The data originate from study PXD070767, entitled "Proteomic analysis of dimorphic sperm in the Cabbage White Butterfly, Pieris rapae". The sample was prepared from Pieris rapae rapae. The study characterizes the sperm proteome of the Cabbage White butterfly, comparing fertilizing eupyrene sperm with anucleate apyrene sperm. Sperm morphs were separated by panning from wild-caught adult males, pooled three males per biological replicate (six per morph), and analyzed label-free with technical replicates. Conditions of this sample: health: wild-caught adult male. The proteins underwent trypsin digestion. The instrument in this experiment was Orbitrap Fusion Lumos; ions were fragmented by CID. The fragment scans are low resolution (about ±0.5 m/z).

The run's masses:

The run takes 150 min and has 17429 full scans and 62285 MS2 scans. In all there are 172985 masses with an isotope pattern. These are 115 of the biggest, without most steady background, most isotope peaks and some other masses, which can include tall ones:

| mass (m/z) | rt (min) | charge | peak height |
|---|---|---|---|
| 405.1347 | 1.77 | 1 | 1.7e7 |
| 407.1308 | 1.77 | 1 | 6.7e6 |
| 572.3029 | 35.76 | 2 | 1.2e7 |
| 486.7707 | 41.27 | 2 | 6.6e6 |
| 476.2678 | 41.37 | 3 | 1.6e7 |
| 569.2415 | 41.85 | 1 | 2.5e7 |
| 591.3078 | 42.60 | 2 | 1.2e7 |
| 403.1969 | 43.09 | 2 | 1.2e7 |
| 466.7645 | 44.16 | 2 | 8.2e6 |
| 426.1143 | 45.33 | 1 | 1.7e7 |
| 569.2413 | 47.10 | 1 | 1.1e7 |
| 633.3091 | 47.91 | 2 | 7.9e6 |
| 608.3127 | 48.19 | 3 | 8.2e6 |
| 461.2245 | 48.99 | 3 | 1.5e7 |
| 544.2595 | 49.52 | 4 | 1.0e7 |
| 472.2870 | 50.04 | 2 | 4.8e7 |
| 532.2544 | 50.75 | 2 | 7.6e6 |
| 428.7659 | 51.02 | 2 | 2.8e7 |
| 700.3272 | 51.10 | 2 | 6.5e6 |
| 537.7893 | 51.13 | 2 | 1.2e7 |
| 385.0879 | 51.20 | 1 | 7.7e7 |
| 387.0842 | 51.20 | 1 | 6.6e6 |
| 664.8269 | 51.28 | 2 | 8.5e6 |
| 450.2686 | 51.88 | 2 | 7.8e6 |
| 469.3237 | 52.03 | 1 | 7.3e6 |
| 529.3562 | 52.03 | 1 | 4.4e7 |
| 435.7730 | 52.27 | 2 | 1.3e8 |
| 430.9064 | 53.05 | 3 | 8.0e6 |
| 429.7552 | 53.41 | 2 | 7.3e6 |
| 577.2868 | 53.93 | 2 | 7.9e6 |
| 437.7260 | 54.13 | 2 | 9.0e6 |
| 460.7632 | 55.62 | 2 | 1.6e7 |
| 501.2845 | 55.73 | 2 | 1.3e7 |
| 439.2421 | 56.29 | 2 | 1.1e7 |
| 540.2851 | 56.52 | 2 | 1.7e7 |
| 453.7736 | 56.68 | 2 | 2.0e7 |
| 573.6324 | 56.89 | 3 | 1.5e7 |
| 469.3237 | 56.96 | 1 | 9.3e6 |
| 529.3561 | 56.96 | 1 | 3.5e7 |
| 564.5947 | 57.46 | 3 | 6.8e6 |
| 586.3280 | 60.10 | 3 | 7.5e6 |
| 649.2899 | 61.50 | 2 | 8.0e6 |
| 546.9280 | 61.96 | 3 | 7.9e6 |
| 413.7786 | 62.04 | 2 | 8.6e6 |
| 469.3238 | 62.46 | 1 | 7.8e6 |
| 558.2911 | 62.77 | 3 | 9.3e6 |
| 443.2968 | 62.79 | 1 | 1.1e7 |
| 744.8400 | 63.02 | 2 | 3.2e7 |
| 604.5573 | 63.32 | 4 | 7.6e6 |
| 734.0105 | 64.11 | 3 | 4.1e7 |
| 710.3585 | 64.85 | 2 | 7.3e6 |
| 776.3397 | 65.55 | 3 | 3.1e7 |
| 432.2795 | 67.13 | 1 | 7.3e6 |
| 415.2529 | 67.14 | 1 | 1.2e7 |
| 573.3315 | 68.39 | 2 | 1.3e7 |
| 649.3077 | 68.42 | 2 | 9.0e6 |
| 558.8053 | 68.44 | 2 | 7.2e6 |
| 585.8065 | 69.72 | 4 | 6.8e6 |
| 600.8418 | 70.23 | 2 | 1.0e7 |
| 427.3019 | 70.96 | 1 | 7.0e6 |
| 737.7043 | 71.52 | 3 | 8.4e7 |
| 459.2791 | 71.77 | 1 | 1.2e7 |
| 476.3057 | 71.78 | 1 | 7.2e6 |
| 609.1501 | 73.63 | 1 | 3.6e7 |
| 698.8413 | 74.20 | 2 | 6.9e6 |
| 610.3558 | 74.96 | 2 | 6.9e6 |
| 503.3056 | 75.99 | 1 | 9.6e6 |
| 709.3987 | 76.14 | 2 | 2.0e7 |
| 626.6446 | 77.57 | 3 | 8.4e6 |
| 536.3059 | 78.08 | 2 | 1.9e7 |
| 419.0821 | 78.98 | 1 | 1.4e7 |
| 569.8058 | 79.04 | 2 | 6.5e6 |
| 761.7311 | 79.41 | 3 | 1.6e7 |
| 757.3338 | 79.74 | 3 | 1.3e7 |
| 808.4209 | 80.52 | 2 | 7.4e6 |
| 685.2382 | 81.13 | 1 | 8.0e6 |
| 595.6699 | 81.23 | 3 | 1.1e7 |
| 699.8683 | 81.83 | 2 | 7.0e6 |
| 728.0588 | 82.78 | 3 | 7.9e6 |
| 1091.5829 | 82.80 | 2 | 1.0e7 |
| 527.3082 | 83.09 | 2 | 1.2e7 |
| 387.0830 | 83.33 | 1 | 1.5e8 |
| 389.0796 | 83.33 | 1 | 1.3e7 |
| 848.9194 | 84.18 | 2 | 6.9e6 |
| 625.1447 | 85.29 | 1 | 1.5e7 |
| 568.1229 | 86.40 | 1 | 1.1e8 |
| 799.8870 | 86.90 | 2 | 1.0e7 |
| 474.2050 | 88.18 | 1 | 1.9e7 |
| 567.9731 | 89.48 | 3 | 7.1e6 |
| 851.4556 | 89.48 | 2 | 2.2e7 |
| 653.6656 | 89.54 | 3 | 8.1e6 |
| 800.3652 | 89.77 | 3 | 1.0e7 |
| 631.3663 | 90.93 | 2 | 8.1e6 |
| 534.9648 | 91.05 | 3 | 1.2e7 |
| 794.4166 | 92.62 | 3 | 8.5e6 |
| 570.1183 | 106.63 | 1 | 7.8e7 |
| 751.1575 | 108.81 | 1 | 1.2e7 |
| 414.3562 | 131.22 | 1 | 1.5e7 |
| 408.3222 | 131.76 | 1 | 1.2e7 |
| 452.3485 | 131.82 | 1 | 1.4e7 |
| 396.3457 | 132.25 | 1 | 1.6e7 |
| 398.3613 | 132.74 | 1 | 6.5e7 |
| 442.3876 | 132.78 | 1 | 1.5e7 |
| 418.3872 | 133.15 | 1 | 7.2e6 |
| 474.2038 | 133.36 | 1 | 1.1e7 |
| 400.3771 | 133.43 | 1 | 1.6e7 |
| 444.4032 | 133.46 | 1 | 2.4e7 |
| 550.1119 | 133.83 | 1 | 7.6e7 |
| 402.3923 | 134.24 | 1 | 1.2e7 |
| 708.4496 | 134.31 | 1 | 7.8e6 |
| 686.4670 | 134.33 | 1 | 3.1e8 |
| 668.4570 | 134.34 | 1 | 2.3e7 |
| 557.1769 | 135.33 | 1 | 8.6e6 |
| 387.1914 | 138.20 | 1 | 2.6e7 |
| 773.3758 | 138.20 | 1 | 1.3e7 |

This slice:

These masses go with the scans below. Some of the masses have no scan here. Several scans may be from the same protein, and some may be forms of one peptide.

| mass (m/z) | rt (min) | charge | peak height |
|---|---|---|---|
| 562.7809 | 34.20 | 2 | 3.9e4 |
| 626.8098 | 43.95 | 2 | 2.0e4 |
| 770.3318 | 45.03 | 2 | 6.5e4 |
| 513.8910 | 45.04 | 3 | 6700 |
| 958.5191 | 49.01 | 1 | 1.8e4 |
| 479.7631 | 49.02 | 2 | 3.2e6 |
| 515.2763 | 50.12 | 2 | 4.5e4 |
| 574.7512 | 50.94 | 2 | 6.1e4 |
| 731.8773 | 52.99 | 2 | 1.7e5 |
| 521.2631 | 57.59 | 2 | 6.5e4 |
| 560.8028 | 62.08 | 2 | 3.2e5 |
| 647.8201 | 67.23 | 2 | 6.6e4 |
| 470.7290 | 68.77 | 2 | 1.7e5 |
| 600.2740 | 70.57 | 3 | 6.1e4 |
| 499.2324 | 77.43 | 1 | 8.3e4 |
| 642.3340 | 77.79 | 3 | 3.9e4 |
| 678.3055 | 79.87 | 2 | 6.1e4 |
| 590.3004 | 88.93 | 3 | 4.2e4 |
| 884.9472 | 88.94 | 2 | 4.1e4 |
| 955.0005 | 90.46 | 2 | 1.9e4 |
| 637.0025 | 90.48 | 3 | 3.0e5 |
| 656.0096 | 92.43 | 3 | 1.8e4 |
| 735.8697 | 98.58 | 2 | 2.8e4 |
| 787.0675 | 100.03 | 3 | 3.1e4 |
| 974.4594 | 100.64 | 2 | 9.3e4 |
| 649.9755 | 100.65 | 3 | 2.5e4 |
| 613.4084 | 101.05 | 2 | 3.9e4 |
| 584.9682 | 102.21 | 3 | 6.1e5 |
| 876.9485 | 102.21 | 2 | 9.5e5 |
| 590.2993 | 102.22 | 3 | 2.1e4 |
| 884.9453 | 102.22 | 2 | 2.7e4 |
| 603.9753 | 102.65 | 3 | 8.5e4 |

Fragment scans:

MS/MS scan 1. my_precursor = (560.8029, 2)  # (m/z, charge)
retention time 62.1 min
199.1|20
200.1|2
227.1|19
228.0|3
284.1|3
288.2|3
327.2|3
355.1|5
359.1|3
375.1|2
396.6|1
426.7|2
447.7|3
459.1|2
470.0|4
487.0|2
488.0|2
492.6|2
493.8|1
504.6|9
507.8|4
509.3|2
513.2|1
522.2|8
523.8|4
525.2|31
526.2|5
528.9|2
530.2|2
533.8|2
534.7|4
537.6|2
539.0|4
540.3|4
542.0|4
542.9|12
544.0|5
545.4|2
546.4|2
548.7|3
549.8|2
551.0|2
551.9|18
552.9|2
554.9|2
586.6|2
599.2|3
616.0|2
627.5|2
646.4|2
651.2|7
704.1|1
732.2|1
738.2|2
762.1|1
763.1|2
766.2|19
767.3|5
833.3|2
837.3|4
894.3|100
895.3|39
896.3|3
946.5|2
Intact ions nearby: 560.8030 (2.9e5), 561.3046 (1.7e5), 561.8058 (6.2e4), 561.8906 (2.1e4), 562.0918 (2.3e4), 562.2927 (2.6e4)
Peak assignments: 288.2 -> y2 +LR, 359.1 -> y3 +A, 522.2 -> y4 +Y, 651.2 -> y5 +E, 766.2 -> y6 +D, 837.3 -> y7 +A, 894.3 -> y8 +G, 447.7 -> y8++, 504.6 -> y9++ +I, 227.1 -> b2 +LI, 284.1 -> b3 +G, 355.1 -> b4 +A, 470.0 -> b5 +D, 599.2 -> b6 +E, 833.3 -> b8 +YA, 946.5 -> b9 +L, 199.1 -> a2, 327.2 -> a4, 551.9 -> precursor-H2O++, 767.3 -> y6 isotope, 895.3 -> y8 isotope
Putative peptide: LIGADEYALR
Posterior probability: 99%
Runners-up: none in contention

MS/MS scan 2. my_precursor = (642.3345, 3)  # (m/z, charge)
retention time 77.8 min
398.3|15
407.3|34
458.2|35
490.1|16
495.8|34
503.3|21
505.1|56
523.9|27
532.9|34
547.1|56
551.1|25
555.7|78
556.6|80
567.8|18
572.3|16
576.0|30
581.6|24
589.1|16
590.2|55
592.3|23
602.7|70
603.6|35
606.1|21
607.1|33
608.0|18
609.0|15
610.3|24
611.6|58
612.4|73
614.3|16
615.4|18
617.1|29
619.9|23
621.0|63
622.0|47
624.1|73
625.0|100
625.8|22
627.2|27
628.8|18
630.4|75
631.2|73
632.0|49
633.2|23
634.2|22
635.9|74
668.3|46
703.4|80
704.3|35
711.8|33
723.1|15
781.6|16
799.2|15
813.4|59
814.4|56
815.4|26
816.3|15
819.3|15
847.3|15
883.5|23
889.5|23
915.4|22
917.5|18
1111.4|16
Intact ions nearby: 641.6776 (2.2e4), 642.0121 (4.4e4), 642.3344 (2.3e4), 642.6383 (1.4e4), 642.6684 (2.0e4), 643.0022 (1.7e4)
Peak assignments: 503.3 -> y4, 590.2 -> y5 +S, 703.4 -> y6 +L, 505.1 -> y9++ +M[Oxidation]SA, 398.3 -> b4, 917.5 -> b8, 532.9 -> b9++ +M[Oxidation], 611.6 -> b11++ +SA, 668.3 -> b12++ +L, 711.8 -> b13++ +S, 819.3 -> b15++ +NT, 572.3 -> y5-H2O, 523.9 -> b9-H2O++, 704.3 -> y6 isotope
Putative peptide: RGLAYNEIM[Oxidation]SALSNTLR
Posterior probability: 99%
Runners-up: none in contention

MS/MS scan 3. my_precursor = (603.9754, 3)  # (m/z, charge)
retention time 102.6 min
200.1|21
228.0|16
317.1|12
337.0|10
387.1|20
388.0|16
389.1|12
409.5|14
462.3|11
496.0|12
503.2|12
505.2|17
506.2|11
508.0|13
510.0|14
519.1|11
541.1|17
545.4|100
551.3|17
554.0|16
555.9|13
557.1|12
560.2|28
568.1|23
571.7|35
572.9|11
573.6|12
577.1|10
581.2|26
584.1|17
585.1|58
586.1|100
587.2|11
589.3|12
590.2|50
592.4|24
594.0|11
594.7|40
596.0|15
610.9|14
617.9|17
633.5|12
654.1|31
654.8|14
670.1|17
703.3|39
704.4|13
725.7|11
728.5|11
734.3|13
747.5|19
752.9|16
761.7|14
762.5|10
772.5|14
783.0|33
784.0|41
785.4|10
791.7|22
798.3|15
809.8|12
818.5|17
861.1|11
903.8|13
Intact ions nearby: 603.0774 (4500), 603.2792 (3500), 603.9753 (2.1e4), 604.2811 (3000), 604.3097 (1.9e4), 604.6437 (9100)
Against scan 2, the neutral mass is about 115.08 Da lighter. Recurring here: that scan's y4, y5 and y6. Moved by the same mass, divided by the ion's charge: scan 2's b12++ to 610.9 (b11++ here), b13++ to 654.1 (b12++ here), b15++ to 761.7 (b14++ here).
Peak assignments: 503.2 -> y4, 590.2 -> y5 +S, 703.3 -> y6 +L, 617.9 -> y11++, 228.0 -> b2 +[Carbamidomethyl]-GL, 462.3 -> b4 +AY, 610.9 -> b11++, 654.1 -> b12++ +S, 761.7 -> b14++ +NT, 545.4 -> b10-H2O++, 200.1 -> a2, 818.5 -> b15++ or b7, 704.4 -> y6 isotope
Putative peptide: [Carbamidomethyl]-GLAYNEIMSALSNTLR
Posterior probability: 70%
Runners-up: none in contention

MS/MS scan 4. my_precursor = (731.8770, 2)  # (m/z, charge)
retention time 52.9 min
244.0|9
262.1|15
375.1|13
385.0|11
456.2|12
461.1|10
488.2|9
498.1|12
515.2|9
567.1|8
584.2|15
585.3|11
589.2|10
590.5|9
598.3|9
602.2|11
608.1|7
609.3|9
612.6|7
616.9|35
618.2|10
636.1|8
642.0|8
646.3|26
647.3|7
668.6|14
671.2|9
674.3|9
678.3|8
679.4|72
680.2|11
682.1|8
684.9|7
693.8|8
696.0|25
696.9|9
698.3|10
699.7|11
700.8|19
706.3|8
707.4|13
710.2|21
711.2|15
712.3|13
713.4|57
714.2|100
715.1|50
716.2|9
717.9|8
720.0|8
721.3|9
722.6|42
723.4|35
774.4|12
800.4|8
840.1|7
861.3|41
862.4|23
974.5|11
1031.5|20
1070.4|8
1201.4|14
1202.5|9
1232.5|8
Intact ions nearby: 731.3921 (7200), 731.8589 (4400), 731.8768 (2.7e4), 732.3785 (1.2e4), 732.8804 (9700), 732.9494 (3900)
Peak assignments: 262.1 -> y2 +SR, 375.1 -> y3 +I, 488.2 -> y4 +L, 589.2 -> y5 +T, 646.3 -> y6 +G, 774.4 -> y7 +Q, 861.3 -> y8 +S, 974.5 -> y9 +L, 1031.5 -> y10 +G, 1232.5 -> y12 +NS, 616.9 -> y12++, 602.2 -> b6, 1201.4 -> b12, 244.0 -> y2-H2O, 584.2 -> b6-H2O, 671.2 -> b7-H2O, 800.4 -> b8-NH3, 1070.4 -> b11-H2O, 461.1 -> a5, 722.6 -> precursor-H2O++, 647.3 -> y6 isotope, 862.4 -> y8 isotope, 1202.5 -> b12 isotope
Putative peptide: TENSGLSQGTLISR
Posterior probability: 99%
Runners-up: none in contention

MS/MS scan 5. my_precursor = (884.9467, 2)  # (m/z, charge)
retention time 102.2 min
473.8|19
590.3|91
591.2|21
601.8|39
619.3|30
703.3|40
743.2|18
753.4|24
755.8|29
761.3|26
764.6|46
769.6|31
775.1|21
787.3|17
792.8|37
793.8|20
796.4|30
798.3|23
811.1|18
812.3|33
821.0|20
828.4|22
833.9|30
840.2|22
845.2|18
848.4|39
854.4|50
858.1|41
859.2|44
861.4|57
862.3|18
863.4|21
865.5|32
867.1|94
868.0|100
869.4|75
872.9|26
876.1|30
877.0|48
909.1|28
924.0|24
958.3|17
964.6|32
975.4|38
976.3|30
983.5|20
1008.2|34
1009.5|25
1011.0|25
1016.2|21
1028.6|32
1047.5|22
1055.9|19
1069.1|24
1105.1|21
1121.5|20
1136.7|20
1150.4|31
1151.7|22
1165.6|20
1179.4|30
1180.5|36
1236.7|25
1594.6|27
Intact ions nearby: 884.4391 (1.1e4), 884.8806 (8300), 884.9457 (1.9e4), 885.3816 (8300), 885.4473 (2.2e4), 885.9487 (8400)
Against scan 2, this peptide measures about 156.10 Da lighter. Recurring here: scan 2's y5 and y6. Moved by the same mass: that scan's b8 to 761.3 (b7 here).
Peak assignments: 590.3 -> y5, 703.3 -> y6 +L, 861.4 -> y8 +SA, 1008.2 -> y9 +M[Oxidation], 1121.5 -> y10 +I, 764.6 -> y13++ +YNE, 761.3 -> b7, 1179.4 -> b11, 1594.6 -> b15, 743.2 -> b7-H2O, 876.1 -> precursor-H2O++, 591.2 -> y5 isotope, 862.3 -> y8 isotope
Putative peptide: GLAYNEIM[Oxidation]SALSNTLR
Posterior probability: 90%
Runners-up: none in contention

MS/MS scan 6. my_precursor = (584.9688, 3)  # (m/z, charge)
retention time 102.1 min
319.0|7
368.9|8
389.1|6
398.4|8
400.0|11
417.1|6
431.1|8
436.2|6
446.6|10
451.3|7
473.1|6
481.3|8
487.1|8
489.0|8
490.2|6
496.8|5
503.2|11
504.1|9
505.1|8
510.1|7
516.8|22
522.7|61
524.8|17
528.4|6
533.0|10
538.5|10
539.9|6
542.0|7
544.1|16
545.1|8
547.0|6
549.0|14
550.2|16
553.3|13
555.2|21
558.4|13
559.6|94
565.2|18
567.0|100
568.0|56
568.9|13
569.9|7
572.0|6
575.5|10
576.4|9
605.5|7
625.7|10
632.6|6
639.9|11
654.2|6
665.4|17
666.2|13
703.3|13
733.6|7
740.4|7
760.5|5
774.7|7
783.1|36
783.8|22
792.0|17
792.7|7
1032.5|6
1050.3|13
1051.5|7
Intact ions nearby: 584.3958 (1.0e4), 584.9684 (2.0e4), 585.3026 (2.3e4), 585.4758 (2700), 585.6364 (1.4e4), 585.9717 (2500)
Compared with scan 2, the neutral mass is about 172.10 Da lighter. Recurring here: that scan's y4 and y6. Moved by the same mass, divided by the ion's charge: scan 2's b9++ to 446.6 (b8++ here), b13++ to 625.7 (b12++ here).
Peak assignments: 389.1 -> y3 +TLR, 503.2 -> y4 +N, 703.3 -> y6 +LS, 431.1 -> y8++ +SA, 496.8 -> y9++ +M, 553.3 -> y10++ +I, 792.0 -> y14++, 446.6 -> b8++, 1050.3 -> b10 +SA, 625.7 -> b12++ +LS, 481.3 -> b9-H2O++, 1032.5 -> b10-H2O, 516.8 -> b10-H2O++, 1051.5 -> b10 isotope
Putative peptide: GLAYNEIMSALSNTLR
Posterior probability: 90%
Runners-up: none in contention

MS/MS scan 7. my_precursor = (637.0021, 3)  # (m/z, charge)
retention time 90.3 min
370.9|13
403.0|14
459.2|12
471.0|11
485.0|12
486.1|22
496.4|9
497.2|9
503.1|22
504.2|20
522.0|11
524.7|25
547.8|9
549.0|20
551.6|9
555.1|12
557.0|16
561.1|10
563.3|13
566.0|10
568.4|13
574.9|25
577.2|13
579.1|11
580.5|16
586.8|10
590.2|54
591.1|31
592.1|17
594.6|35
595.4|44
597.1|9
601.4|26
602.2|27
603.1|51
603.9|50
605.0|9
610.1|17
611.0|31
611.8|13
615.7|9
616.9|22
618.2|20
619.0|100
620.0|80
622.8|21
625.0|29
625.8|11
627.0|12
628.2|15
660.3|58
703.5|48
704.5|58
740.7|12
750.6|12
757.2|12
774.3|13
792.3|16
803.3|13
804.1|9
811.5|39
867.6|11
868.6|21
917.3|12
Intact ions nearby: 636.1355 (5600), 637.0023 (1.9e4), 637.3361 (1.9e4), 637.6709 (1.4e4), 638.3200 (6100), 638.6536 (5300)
Against scan 2, this peptide measures about 16.00 Da lighter. Shared peaks include scan 2's b8, y4 and y5. Shifted by that mass, divided by the ion's charge: scan 2's b9++ to 524.7, b12++ to 660.3, b15++ to 811.5.
Peak assignments: 503.1 -> y4, 590.2 -> y5 +S, 774.3 -> y7 +AL, 561.1 -> b5, 917.3 -> b8 +NEI, 459.2 -> b8++, 524.7 -> b9++ +M, 568.4 -> b10++ +S, 660.3 -> b12++ +AL, 811.5 -> b15++ +SNT, 703.5 -> y6 or b13++
Putative peptide: RGLAYNEIMSALSNTLR
Posterior probability: 99%
Runners-up: none in contention

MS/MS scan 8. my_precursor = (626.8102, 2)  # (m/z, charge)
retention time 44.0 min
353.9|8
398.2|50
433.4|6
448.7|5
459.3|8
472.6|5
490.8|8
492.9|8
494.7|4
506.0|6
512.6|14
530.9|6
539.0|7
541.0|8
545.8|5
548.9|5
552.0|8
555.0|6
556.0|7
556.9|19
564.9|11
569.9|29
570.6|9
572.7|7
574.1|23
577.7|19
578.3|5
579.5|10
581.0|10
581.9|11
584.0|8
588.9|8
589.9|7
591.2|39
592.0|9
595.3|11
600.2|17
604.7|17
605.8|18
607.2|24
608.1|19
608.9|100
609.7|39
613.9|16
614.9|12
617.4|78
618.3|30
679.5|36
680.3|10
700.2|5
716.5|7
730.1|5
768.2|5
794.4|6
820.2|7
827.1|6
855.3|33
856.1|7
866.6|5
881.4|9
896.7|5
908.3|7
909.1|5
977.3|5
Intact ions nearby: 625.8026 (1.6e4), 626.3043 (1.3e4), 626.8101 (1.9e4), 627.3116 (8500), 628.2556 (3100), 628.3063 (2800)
Peak assignments: 398.2 -> y4, 679.5 -> y7 +PLA, 794.4 -> y8 +D, 459.3 -> b5, 574.1 -> b6 +D, 855.3 -> b9 +PLA, 617.4 -> precursor-H2O++, 680.3 -> y7 isotope, 856.1 -> b9 isotope
Putative peptide: SGEANDPLAPGPK
Posterior probability: 99%
Runners-up: none in contention

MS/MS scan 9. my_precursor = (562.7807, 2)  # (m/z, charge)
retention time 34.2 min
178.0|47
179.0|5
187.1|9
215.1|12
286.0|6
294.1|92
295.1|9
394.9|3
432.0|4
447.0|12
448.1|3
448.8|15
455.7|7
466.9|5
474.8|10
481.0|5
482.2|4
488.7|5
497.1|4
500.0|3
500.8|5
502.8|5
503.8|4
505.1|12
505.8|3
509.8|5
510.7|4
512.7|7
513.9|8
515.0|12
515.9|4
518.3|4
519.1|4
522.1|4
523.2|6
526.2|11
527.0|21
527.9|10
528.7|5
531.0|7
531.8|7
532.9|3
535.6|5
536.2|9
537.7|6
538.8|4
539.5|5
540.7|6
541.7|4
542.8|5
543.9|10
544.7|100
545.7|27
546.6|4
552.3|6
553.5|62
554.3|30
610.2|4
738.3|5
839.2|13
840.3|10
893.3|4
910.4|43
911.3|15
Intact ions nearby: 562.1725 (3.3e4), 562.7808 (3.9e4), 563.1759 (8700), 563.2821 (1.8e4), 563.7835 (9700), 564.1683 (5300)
Peak assignments: 481.0 -> y4, 610.2 -> y5 +E, 738.3 -> y6 +Q, 839.2 -> y7 +T, 910.4 -> y8 +A, 215.1 -> b2 +TL, 286.0 -> b3 +A, 515.0 -> b5 +TQ, 893.3 -> y8-NH3, 187.1 -> a2, 553.5 -> precursor-H2O++, 515.9 -> b5 isotope, 911.3 -> y8 isotope
Putative peptide: TLATQENGYK
Posterior probability: 99%
Runners-up: none in contention

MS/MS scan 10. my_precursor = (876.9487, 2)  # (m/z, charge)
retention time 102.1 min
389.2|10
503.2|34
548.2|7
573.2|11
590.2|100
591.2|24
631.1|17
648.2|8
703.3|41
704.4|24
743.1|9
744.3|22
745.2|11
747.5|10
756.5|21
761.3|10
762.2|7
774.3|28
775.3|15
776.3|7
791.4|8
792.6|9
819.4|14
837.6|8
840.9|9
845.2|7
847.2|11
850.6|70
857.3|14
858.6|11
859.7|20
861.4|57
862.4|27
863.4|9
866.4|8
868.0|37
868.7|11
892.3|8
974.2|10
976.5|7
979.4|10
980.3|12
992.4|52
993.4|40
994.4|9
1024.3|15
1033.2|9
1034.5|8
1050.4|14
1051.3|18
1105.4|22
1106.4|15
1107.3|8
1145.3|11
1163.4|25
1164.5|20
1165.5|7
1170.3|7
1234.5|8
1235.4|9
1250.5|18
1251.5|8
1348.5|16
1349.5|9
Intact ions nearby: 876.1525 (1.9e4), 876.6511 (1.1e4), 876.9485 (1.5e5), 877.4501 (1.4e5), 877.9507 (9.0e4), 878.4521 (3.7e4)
Same neutral mass as scan 6, in a different charge state and at about the same time. The peaks in common include scan 6's b10, y3, y4 and y6.
Peak assignments: 389.2 -> y3 +TLR, 503.2 -> y4 +N, 590.2 -> y5 +S, 703.3 -> y6 +L, 774.3 -> y7 +A, 861.4 -> y8 +S, 992.4 -> y9 +M, 1105.4 -> y10 +I, 1234.5 -> y11 +E, 1348.5 -> y12 +N, 648.2 -> b6, 761.3 -> b7 +I, 892.3 -> b8 +M, 979.4 -> b9 +S, 1050.4 -> b10 +A, 1163.4 -> b11 +L, 1250.5 -> b12 +S, 573.2 -> y5-NH3, 631.1 -> b6-NH3, 744.3 -> b7-NH3, 868.0 -> precursor-H2O++, 591.2 -> y5 isotope, 704.4 -> y6 isotope, 745.2 -> b7-NH3 isotope, 775.3 -> y7 isotope, 862.4 -> y8 isotope, 993.4 -> y9 isotope, 1106.4 -> y10 isotope, 1164.5 -> b11 isotope, 1251.5 -> b12 isotope, 1349.5 -> y12 isotope
Putative peptide: GLAYNEIMSALSNTLR
Posterior probability: 99%
Runners-up: none in contention

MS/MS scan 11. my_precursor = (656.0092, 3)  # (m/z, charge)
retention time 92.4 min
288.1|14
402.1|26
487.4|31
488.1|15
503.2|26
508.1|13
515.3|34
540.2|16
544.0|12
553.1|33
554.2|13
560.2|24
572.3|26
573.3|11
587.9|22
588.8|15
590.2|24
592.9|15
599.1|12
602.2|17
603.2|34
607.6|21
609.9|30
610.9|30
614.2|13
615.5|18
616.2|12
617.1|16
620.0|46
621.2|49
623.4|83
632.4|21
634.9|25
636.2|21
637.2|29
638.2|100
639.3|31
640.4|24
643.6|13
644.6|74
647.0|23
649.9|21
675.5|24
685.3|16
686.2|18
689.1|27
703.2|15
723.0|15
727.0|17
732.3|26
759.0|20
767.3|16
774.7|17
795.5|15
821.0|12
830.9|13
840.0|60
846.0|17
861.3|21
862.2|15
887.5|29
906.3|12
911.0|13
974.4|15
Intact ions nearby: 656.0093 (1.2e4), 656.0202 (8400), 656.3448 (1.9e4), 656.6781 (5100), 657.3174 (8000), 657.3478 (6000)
Compared with scan 7, the neutral mass is about 57.02 Da heavier. Recurring here: scan 7's y4 and y5. Shifted by that mass, divided by the ion's charge: scan 7's b8 to 974.4, b12++ to 689.1, b15++ to 840.0.
Peak assignments: 288.1 -> y2 +LR, 503.2 -> y4 +NT, 590.2 -> y5 +S, 703.2 -> y6 +L, 974.4 -> b8, 632.4 -> b11++ +MSA, 689.1 -> b12++ +L, 840.0 -> b15++ +SNT, 623.4 -> b11-H2O++, 553.1 -> b9++ or y10++, 732.3 -> b6 or b13++, 861.3 -> b7 or y8
Putative peptide: [Carbamidomethyl]-RGLAYNEIMSALSNTLR
Posterior probability: 65%
Runners-up: none in contention

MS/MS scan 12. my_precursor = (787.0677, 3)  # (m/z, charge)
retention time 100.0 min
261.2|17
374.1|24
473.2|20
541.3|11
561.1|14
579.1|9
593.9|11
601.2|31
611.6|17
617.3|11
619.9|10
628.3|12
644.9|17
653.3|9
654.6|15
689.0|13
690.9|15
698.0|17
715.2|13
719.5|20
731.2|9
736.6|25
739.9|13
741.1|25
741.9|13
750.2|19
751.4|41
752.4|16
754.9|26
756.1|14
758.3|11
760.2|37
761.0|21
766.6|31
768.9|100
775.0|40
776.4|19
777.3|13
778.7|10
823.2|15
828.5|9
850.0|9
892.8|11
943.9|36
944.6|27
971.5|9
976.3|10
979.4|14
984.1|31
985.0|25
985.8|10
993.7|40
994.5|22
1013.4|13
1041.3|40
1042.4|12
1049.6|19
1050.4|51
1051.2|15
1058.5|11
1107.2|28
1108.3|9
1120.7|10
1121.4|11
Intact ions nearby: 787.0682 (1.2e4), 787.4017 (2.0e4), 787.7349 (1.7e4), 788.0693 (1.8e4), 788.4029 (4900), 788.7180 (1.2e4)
Peak assignments: 374.1 -> y3 +LNK, 473.2 -> y4 +V, 601.2 -> y5 +Q, 823.2 -> b14++, 943.9 -> b16++ +LQ, 993.7 -> b17++ +V, 1050.4 -> b18++ +L, 1107.2 -> b19++ +N
Putative peptide: ANRLPINTDLMDC[Carbamidomethyl]MLQVLNK
Posterior probability: 85%
Runners-up: none in contention

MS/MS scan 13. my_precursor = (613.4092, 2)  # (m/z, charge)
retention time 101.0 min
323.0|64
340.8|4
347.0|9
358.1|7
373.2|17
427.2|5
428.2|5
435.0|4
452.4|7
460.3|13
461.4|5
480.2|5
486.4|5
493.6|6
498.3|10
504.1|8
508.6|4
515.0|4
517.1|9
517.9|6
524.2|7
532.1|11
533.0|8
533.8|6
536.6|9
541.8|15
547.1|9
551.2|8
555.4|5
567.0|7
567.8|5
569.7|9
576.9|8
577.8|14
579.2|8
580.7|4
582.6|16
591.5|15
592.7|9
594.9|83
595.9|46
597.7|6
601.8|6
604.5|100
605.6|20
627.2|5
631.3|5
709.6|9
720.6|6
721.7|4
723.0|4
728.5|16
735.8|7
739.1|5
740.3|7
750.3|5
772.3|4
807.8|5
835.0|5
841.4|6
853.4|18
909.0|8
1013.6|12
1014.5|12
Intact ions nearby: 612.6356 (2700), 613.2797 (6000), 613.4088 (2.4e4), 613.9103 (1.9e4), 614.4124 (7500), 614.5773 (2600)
Peak assignments: 373.2 -> y3 +ILK, 486.4 -> y4 +L, 728.5 -> y6 +EI, 1013.6 -> y9 +TAL, 498.3 -> b5, 740.3 -> b7 +EI, 853.4 -> b8 +L, 480.2 -> b5-H2O, 604.5 -> precursor-H2O++
Putative peptide: VLTALEILILK
Posterior probability: 98%
Runners-up: none in contention

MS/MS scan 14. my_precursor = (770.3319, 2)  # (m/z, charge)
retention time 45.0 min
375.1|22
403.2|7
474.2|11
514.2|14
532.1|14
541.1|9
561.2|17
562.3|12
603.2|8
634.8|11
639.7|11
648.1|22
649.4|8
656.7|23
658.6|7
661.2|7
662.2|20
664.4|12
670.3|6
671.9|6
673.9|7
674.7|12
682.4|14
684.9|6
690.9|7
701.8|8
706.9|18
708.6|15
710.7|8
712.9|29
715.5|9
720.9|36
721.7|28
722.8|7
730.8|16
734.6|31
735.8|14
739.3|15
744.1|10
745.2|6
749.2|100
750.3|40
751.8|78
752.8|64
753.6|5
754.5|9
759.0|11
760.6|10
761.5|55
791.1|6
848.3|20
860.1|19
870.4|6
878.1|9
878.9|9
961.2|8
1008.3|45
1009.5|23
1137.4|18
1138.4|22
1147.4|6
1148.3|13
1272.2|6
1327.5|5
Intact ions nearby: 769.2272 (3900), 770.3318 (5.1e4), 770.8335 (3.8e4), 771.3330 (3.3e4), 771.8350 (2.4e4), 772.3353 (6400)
Peak assignments: 375.1 -> y3 +AER, 474.2 -> y4 +V, 561.2 -> y5 +S, 662.2 -> y6 +T, 749.2 -> y7 +S, 848.3 -> y8 +V, 1008.3 -> y9 +C[Carbamidomethyl], 1137.4 -> y10 +E, 648.1 -> y12++ +GT, 712.9 -> y13++ +E, 532.1 -> b5, 791.1 -> b7 +C[Carbamidomethyl]V, 878.1 -> b8 +S, 961.2 -> b9-H2O, 1147.4 -> b11-H2O, 761.5 -> precursor-H2O++, 750.3 -> y7 isotope, 1009.5 -> y9 isotope
Putative peptide: DEGTEC[Carbamidomethyl]VSTSVAER
Posterior probability: 99%
Runners-up: none in contention

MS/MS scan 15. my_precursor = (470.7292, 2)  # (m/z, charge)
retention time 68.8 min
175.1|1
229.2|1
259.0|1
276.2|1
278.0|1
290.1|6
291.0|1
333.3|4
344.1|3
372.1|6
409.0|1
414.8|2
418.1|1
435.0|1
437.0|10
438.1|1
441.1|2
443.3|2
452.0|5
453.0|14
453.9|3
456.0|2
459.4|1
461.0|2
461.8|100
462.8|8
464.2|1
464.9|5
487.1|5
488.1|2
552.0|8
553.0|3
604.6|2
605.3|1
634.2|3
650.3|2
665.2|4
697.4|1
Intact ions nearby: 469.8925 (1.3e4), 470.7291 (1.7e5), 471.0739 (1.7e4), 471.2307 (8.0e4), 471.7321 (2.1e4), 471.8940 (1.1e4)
Peak assignments: 290.1 -> y2 +DR, 437.0 -> y3 +F, 552.0 -> y4 +D, 665.2 -> y5 +L, 333.3 -> y5++, 372.1 -> b3-NH3, 487.1 -> b4-NH3, 634.2 -> b5-NH3, 461.8 -> precursor-H2O++, 438.1 -> y3 isotope, 488.1 -> b4-NH3 isotope, 553.0 -> y4 isotope
Putative peptide: QFLDFDR
Posterior probability: 85%
Runners-up: none in contention

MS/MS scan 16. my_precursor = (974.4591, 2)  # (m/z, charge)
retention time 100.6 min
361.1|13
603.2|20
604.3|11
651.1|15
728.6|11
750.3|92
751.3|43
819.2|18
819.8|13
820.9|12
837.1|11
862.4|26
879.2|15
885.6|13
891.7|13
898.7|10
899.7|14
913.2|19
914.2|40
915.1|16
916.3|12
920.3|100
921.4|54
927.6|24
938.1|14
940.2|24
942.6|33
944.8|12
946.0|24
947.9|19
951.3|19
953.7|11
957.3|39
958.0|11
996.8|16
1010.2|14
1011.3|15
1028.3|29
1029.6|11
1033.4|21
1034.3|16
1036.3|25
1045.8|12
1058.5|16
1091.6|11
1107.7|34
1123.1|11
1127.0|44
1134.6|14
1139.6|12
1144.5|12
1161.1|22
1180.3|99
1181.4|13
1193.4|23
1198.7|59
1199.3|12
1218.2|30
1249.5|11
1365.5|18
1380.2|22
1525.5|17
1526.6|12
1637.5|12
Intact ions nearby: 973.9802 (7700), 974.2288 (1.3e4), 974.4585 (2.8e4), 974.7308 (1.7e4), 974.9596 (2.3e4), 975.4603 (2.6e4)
Peak assignments: 361.1 -> y3 +GER, 603.2 -> y5 +EL, 750.3 -> y6 +F, 920.3 -> y8 +GI, 1033.4 -> y9 +I, 1134.6 -> y10 +T, 1249.5 -> y11 +D, 1637.5 -> y14 +LC[Carbamidomethyl]D, 1028.3 -> b8, 751.3 -> y6 isotope, 921.4 -> y8 isotope, 1034.3 -> y9 isotope
Putative peptide: YFLC[Carbamidomethyl]DDTIGIFELGER
Posterior probability: 99%
Runners-up: none in contention

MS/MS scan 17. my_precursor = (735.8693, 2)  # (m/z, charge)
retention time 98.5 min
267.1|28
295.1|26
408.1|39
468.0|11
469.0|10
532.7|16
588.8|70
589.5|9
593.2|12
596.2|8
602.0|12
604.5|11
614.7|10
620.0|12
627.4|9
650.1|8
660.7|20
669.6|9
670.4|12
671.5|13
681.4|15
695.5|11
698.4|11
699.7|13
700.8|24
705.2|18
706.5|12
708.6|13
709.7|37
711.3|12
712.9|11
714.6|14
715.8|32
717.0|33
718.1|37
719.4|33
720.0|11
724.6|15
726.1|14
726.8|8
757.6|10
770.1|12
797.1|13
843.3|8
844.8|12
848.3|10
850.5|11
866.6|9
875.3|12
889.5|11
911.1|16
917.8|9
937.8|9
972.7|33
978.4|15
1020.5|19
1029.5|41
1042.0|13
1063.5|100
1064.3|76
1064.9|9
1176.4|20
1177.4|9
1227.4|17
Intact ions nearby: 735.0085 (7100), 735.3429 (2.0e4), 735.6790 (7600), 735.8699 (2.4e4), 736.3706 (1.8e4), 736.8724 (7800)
Peak assignments: 1063.5 -> y9, 1176.4 -> y10 +L, 588.8 -> y10++, 670.4 -> y11++ +Y, 295.1 -> b2 +MY, 408.1 -> b3 +L, 620.0 -> b5 +PD, 1227.4 -> b10, 602.0 -> b5-H2O, 267.1 -> a2, 726.8 -> precursor-H2O++, 1177.4 -> y10 isotope
Putative peptide: MYLPDVDFFVPK
Posterior probability: 98%
Runners-up: none in contention

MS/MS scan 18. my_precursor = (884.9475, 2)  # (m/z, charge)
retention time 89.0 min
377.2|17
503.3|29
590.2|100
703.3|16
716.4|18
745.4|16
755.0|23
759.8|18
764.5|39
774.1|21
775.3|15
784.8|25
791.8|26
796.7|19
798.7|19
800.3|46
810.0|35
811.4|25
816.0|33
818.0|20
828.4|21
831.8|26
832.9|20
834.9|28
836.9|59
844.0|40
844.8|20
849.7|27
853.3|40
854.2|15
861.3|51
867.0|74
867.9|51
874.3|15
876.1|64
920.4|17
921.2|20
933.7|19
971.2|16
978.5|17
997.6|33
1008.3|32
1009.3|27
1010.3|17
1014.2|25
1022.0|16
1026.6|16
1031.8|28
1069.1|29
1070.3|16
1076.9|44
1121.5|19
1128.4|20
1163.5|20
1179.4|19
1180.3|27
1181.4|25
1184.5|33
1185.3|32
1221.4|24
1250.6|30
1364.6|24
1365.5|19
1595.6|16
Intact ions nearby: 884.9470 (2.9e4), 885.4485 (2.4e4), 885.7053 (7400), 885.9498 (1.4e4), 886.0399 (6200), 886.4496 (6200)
The same precursor as scan 5, but 13 min earlier. The peaks in common include scan 5's b11, y5, y6, y8, y9, y10 and y13++.
Peak assignments: 503.3 -> y4, 590.2 -> y5 +S, 703.3 -> y6 +L, 861.3 -> y8 +SA, 1008.3 -> y9 +M[Oxidation], 1121.5 -> y10 +I, 1250.6 -> y11 +E, 1364.6 -> y12 +N, 764.5 -> y13++ +Y, 800.3 -> y14++ +A, 1179.4 -> b11, 377.2 -> a4, 876.1 -> precursor-H2O++, 1365.5 -> y12 isotope
Putative peptide: GLAYNEIM[Oxidation]SALSNTLR
Posterior probability: 99%
Runners-up: none in contention

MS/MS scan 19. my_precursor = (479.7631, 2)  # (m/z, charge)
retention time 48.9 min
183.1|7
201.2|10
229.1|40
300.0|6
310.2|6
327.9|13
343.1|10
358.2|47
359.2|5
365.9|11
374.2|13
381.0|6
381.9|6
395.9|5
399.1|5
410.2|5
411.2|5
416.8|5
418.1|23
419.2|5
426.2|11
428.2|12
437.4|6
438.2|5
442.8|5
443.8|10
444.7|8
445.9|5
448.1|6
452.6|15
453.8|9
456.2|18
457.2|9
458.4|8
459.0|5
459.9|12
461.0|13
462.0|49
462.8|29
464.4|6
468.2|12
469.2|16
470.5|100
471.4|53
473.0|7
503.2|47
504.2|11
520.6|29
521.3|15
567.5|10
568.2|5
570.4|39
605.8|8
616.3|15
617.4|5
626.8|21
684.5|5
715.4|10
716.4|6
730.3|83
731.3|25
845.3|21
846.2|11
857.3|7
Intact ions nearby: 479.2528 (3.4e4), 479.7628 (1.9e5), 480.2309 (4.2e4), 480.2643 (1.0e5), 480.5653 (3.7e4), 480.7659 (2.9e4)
Peak assignments: 374.2 -> y3 +NLK, 503.2 -> y4 +E, 616.3 -> y5 +I, 730.3 -> y6 +N, 365.9 -> y6++, 845.3 -> y7 +D, 229.1 -> b2 +ID, 343.1 -> b3 +N, 456.2 -> b4 +I, 568.2 -> b5-NH3, 201.2 -> a2, 470.5 -> precursor-H2O++, 504.2 -> y4 isotope, 617.4 -> y5 isotope, 731.3 -> y6 isotope, 846.2 -> y7 isotope
Putative peptide: IDNIENLK
Posterior probability: 95%
Runners-up: none in contention

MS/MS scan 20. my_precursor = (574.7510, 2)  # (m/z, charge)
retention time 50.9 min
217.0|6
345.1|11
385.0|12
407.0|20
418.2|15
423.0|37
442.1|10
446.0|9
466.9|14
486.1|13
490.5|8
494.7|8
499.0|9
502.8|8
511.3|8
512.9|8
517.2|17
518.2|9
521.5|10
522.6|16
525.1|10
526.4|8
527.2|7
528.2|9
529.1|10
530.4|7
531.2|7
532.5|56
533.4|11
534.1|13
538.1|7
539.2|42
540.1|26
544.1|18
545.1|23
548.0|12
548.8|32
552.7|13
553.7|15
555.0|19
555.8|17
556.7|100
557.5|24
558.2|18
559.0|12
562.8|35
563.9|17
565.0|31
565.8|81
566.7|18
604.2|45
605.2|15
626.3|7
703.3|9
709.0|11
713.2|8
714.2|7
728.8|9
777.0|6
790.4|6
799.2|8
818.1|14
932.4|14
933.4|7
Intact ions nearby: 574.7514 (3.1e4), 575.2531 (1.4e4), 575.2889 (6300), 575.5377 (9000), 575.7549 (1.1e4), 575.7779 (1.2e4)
Peak assignments: 418.2 -> y3 +NER, 604.2 -> y4 +W, 703.3 -> y5 +V, 932.4 -> y7 +ND, 466.9 -> y7++, 217.0 -> b2 +DT, 446.0 -> b4 +ND, 545.1 -> b5 +V, 528.2 -> b5-NH3, 713.2 -> b6-H2O, 517.2 -> y8++ or a5, 565.8 -> precursor-H2O++, 605.2 -> y4 isotope, 933.4 -> y7 isotope
Putative peptide: DTNDVWNER
Posterior probability: 99%
Runners-up: none in contention

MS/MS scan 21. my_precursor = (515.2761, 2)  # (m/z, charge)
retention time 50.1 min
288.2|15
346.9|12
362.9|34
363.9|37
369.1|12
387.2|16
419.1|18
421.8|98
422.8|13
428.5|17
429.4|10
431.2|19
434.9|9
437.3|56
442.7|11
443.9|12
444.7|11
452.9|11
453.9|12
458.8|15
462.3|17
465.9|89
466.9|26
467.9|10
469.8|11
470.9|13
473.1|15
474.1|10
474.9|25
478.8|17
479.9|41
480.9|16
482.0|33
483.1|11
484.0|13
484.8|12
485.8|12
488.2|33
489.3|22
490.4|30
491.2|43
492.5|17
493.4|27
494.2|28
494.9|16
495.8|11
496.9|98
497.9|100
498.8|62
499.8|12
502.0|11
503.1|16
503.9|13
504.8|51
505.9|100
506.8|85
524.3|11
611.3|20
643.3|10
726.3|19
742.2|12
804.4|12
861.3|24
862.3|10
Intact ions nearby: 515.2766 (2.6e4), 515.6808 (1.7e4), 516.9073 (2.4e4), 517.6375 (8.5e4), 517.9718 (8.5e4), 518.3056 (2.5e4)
Peak assignments: 288.2 -> y2 +LR, 387.2 -> y3 +V, 524.3 -> y4 +H, 611.3 -> y5 +S, 726.3 -> y6 +D, 363.9 -> y6++, 437.3 -> y7++ +F, 465.9 -> y8++ +G, 419.1 -> b4, 643.3 -> b6 +SH, 742.2 -> b7 +V, 369.1 -> y3-H2O
Putative peptide: VGFDSHVLR
Posterior probability: 99%
Runners-up: none in contention

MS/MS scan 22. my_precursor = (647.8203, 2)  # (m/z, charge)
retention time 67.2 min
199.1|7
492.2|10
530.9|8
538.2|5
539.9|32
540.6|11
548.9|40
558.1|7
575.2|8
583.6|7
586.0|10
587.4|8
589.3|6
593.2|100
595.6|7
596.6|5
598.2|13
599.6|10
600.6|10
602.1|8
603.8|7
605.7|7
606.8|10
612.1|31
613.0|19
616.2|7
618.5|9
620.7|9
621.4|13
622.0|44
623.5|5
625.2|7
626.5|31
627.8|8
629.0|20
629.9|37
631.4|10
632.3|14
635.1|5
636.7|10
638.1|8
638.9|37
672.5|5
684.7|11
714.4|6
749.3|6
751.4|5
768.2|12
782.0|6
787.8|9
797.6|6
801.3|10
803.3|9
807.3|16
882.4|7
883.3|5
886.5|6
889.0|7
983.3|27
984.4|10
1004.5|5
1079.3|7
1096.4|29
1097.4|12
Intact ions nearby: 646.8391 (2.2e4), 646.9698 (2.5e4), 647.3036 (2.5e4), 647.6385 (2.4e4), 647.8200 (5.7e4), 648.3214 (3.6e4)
Peak assignments: 492.2 -> y4, 983.3 -> y8, 1096.4 -> y9 +L, 548.9 -> y9++, 598.2 -> y10++ +V, 199.1 -> b2 +VV, 803.3 -> b7, 749.3 -> y6-H2O, 1079.3 -> y9-NH3, 638.9 -> precursor-H2O++, 984.4 -> y8 isotope, 1097.4 -> y9 isotope
Putative peptide: VVLTDC[Carbamidomethyl]DPFTK
Posterior probability: 85%
Runners-up: none in contention

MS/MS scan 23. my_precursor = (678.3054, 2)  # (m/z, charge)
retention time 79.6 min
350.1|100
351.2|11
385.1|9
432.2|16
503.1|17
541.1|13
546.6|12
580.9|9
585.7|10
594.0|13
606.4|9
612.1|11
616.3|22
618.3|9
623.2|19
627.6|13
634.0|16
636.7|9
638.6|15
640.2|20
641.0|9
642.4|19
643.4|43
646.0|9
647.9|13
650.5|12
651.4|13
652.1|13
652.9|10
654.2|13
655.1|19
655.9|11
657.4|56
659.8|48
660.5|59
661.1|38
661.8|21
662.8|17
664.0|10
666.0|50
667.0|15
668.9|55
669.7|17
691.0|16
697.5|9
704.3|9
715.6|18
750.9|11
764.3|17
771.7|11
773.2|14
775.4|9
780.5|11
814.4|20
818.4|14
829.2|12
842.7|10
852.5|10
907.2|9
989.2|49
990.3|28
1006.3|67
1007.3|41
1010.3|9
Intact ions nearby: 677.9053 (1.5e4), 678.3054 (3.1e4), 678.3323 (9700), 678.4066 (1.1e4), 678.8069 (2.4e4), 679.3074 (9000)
Peak assignments: none made
Putative peptide: none found

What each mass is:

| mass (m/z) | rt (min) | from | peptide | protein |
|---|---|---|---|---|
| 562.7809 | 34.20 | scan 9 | TLATQENGYK | EF-hand domain-containing family member C2 (A0A821VA60) |
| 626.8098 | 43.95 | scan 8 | SGEANDPLAPGPK | Uncharacterized protein (A0A821SMJ2) |
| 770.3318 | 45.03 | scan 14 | DEGTEC[Carbamidomethyl]VSTSVAER | EF-hand domain-containing family member C2 (A0A821VA60) |
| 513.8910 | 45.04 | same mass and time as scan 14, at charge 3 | DEGTEC[Carbamidomethyl]VSTSVAER | EF-hand domain-containing family member C2 (A0A821VA60) |
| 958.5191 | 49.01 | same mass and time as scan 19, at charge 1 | IDNIENLK | a variant or close relative of Uncharacterized protein (A0A821SMJ2) |
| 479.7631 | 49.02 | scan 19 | IDNIENLK | a variant or close relative of Uncharacterized protein (A0A821SMJ2) |
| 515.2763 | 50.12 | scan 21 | VGFDSHVLR | EF-hand domain-containing family member C2 (A0A821VA60) |
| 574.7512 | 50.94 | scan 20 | DTNDVWNER | Uncharacterized protein (A0A821SMJ2) |
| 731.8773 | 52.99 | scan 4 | TENSGLSQGTLISR | EF-hand domain-containing family member C2 (A0A821VA60) |
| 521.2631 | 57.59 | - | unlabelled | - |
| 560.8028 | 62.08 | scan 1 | LIGADEYALR | EF-hand domain-containing family member C2 (A0A821VA60) |
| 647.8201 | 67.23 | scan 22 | VVLTDC[Carbamidomethyl]DPFTK | EF-hand domain-containing family member C2 (A0A821VA60) |
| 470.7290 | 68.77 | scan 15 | QFLDFDR | EF-hand domain-containing family member C2 (A0A821VA60) |
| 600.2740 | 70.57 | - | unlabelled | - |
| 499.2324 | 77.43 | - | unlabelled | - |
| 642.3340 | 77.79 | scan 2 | RGLAYNEIM[Oxidation]SALSNTLR | Uncharacterized protein (A0A821SMJ2) |
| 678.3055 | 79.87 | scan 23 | unlabelled | - |
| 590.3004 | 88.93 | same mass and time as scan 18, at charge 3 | GLAYNEIM[Oxidation]SALSNTLR | Uncharacterized protein (A0A821SMJ2) |
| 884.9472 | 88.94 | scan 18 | GLAYNEIM[Oxidation]SALSNTLR | Uncharacterized protein (A0A821SMJ2) |
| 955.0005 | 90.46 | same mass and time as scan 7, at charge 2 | RGLAYNEIMSALSNTLR | Uncharacterized protein (A0A821SMJ2) |
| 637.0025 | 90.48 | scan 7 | RGLAYNEIMSALSNTLR | Uncharacterized protein (A0A821SMJ2) |
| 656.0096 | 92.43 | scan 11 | [Carbamidomethyl]-RGLAYNEIMSALSNTLR (uncertain) | Uncharacterized protein (A0A821SMJ2), if the peptide is right |
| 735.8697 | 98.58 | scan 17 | MYLPDVDFFVPK | EF-hand domain-containing family member C2 (A0A821VA60) |
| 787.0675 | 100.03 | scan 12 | ANRLPINTDLMDC[Carbamidomethyl]MLQVLNK | EF-hand domain-containing family member C2 (A0A821VA60) |
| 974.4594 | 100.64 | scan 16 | YFLC[Carbamidomethyl]DDTIGIFELGER | EF-hand domain-containing family member C2 (A0A821VA60) |
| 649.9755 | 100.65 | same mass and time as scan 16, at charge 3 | YFLC[Carbamidomethyl]DDTIGIFELGER | EF-hand domain-containing family member C2 (A0A821VA60) |
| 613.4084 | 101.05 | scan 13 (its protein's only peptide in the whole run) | VLTALEILILK | U2A'/phosphoprotein 32 family A C-terminal domain-containing protein (A0A9P0SQ56) (rests on one peptide) |
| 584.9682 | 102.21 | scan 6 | GLAYNEIMSALSNTLR | Uncharacterized protein (A0A821SMJ2) |
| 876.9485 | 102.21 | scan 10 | GLAYNEIMSALSNTLR | Uncharacterized protein (A0A821SMJ2) |
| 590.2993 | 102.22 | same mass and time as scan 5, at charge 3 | GLAYNEIM[Oxidation]SALSNTLR | Uncharacterized protein (A0A821SMJ2) |
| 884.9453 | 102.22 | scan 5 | GLAYNEIM[Oxidation]SALSNTLR | Uncharacterized protein (A0A821SMJ2) |
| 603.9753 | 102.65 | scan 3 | [Carbamidomethyl]-GLAYNEIMSALSNTLR (uncertain) | Uncharacterized protein (A0A821SMJ2), if the peptide is right |

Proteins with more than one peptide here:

- Scans 1, 4, 9, 12, 14, 15, 16, 17, 21 and 22: 10 peptides of EF-hand domain-containing family member C2 (PMACD_LOCUS11530, A0A821VA60, Pieris macdunnoughi). These scans cover residues 114-127, 205-211, 305-315, 335-348, 387-395, 416-431, 446-457, 482-491, 515-524 and 631-650 of its 730 residues.
- Scans 2, 5, 6, 7, 8, 10, 18, 19 and 20: 5 peptides of Uncharacterized protein (PMACD_LOCUS7895, A0A821SMJ2, Pieris macdunnoughi) or of its close relatives. Scans 3 and 11 may belong here too.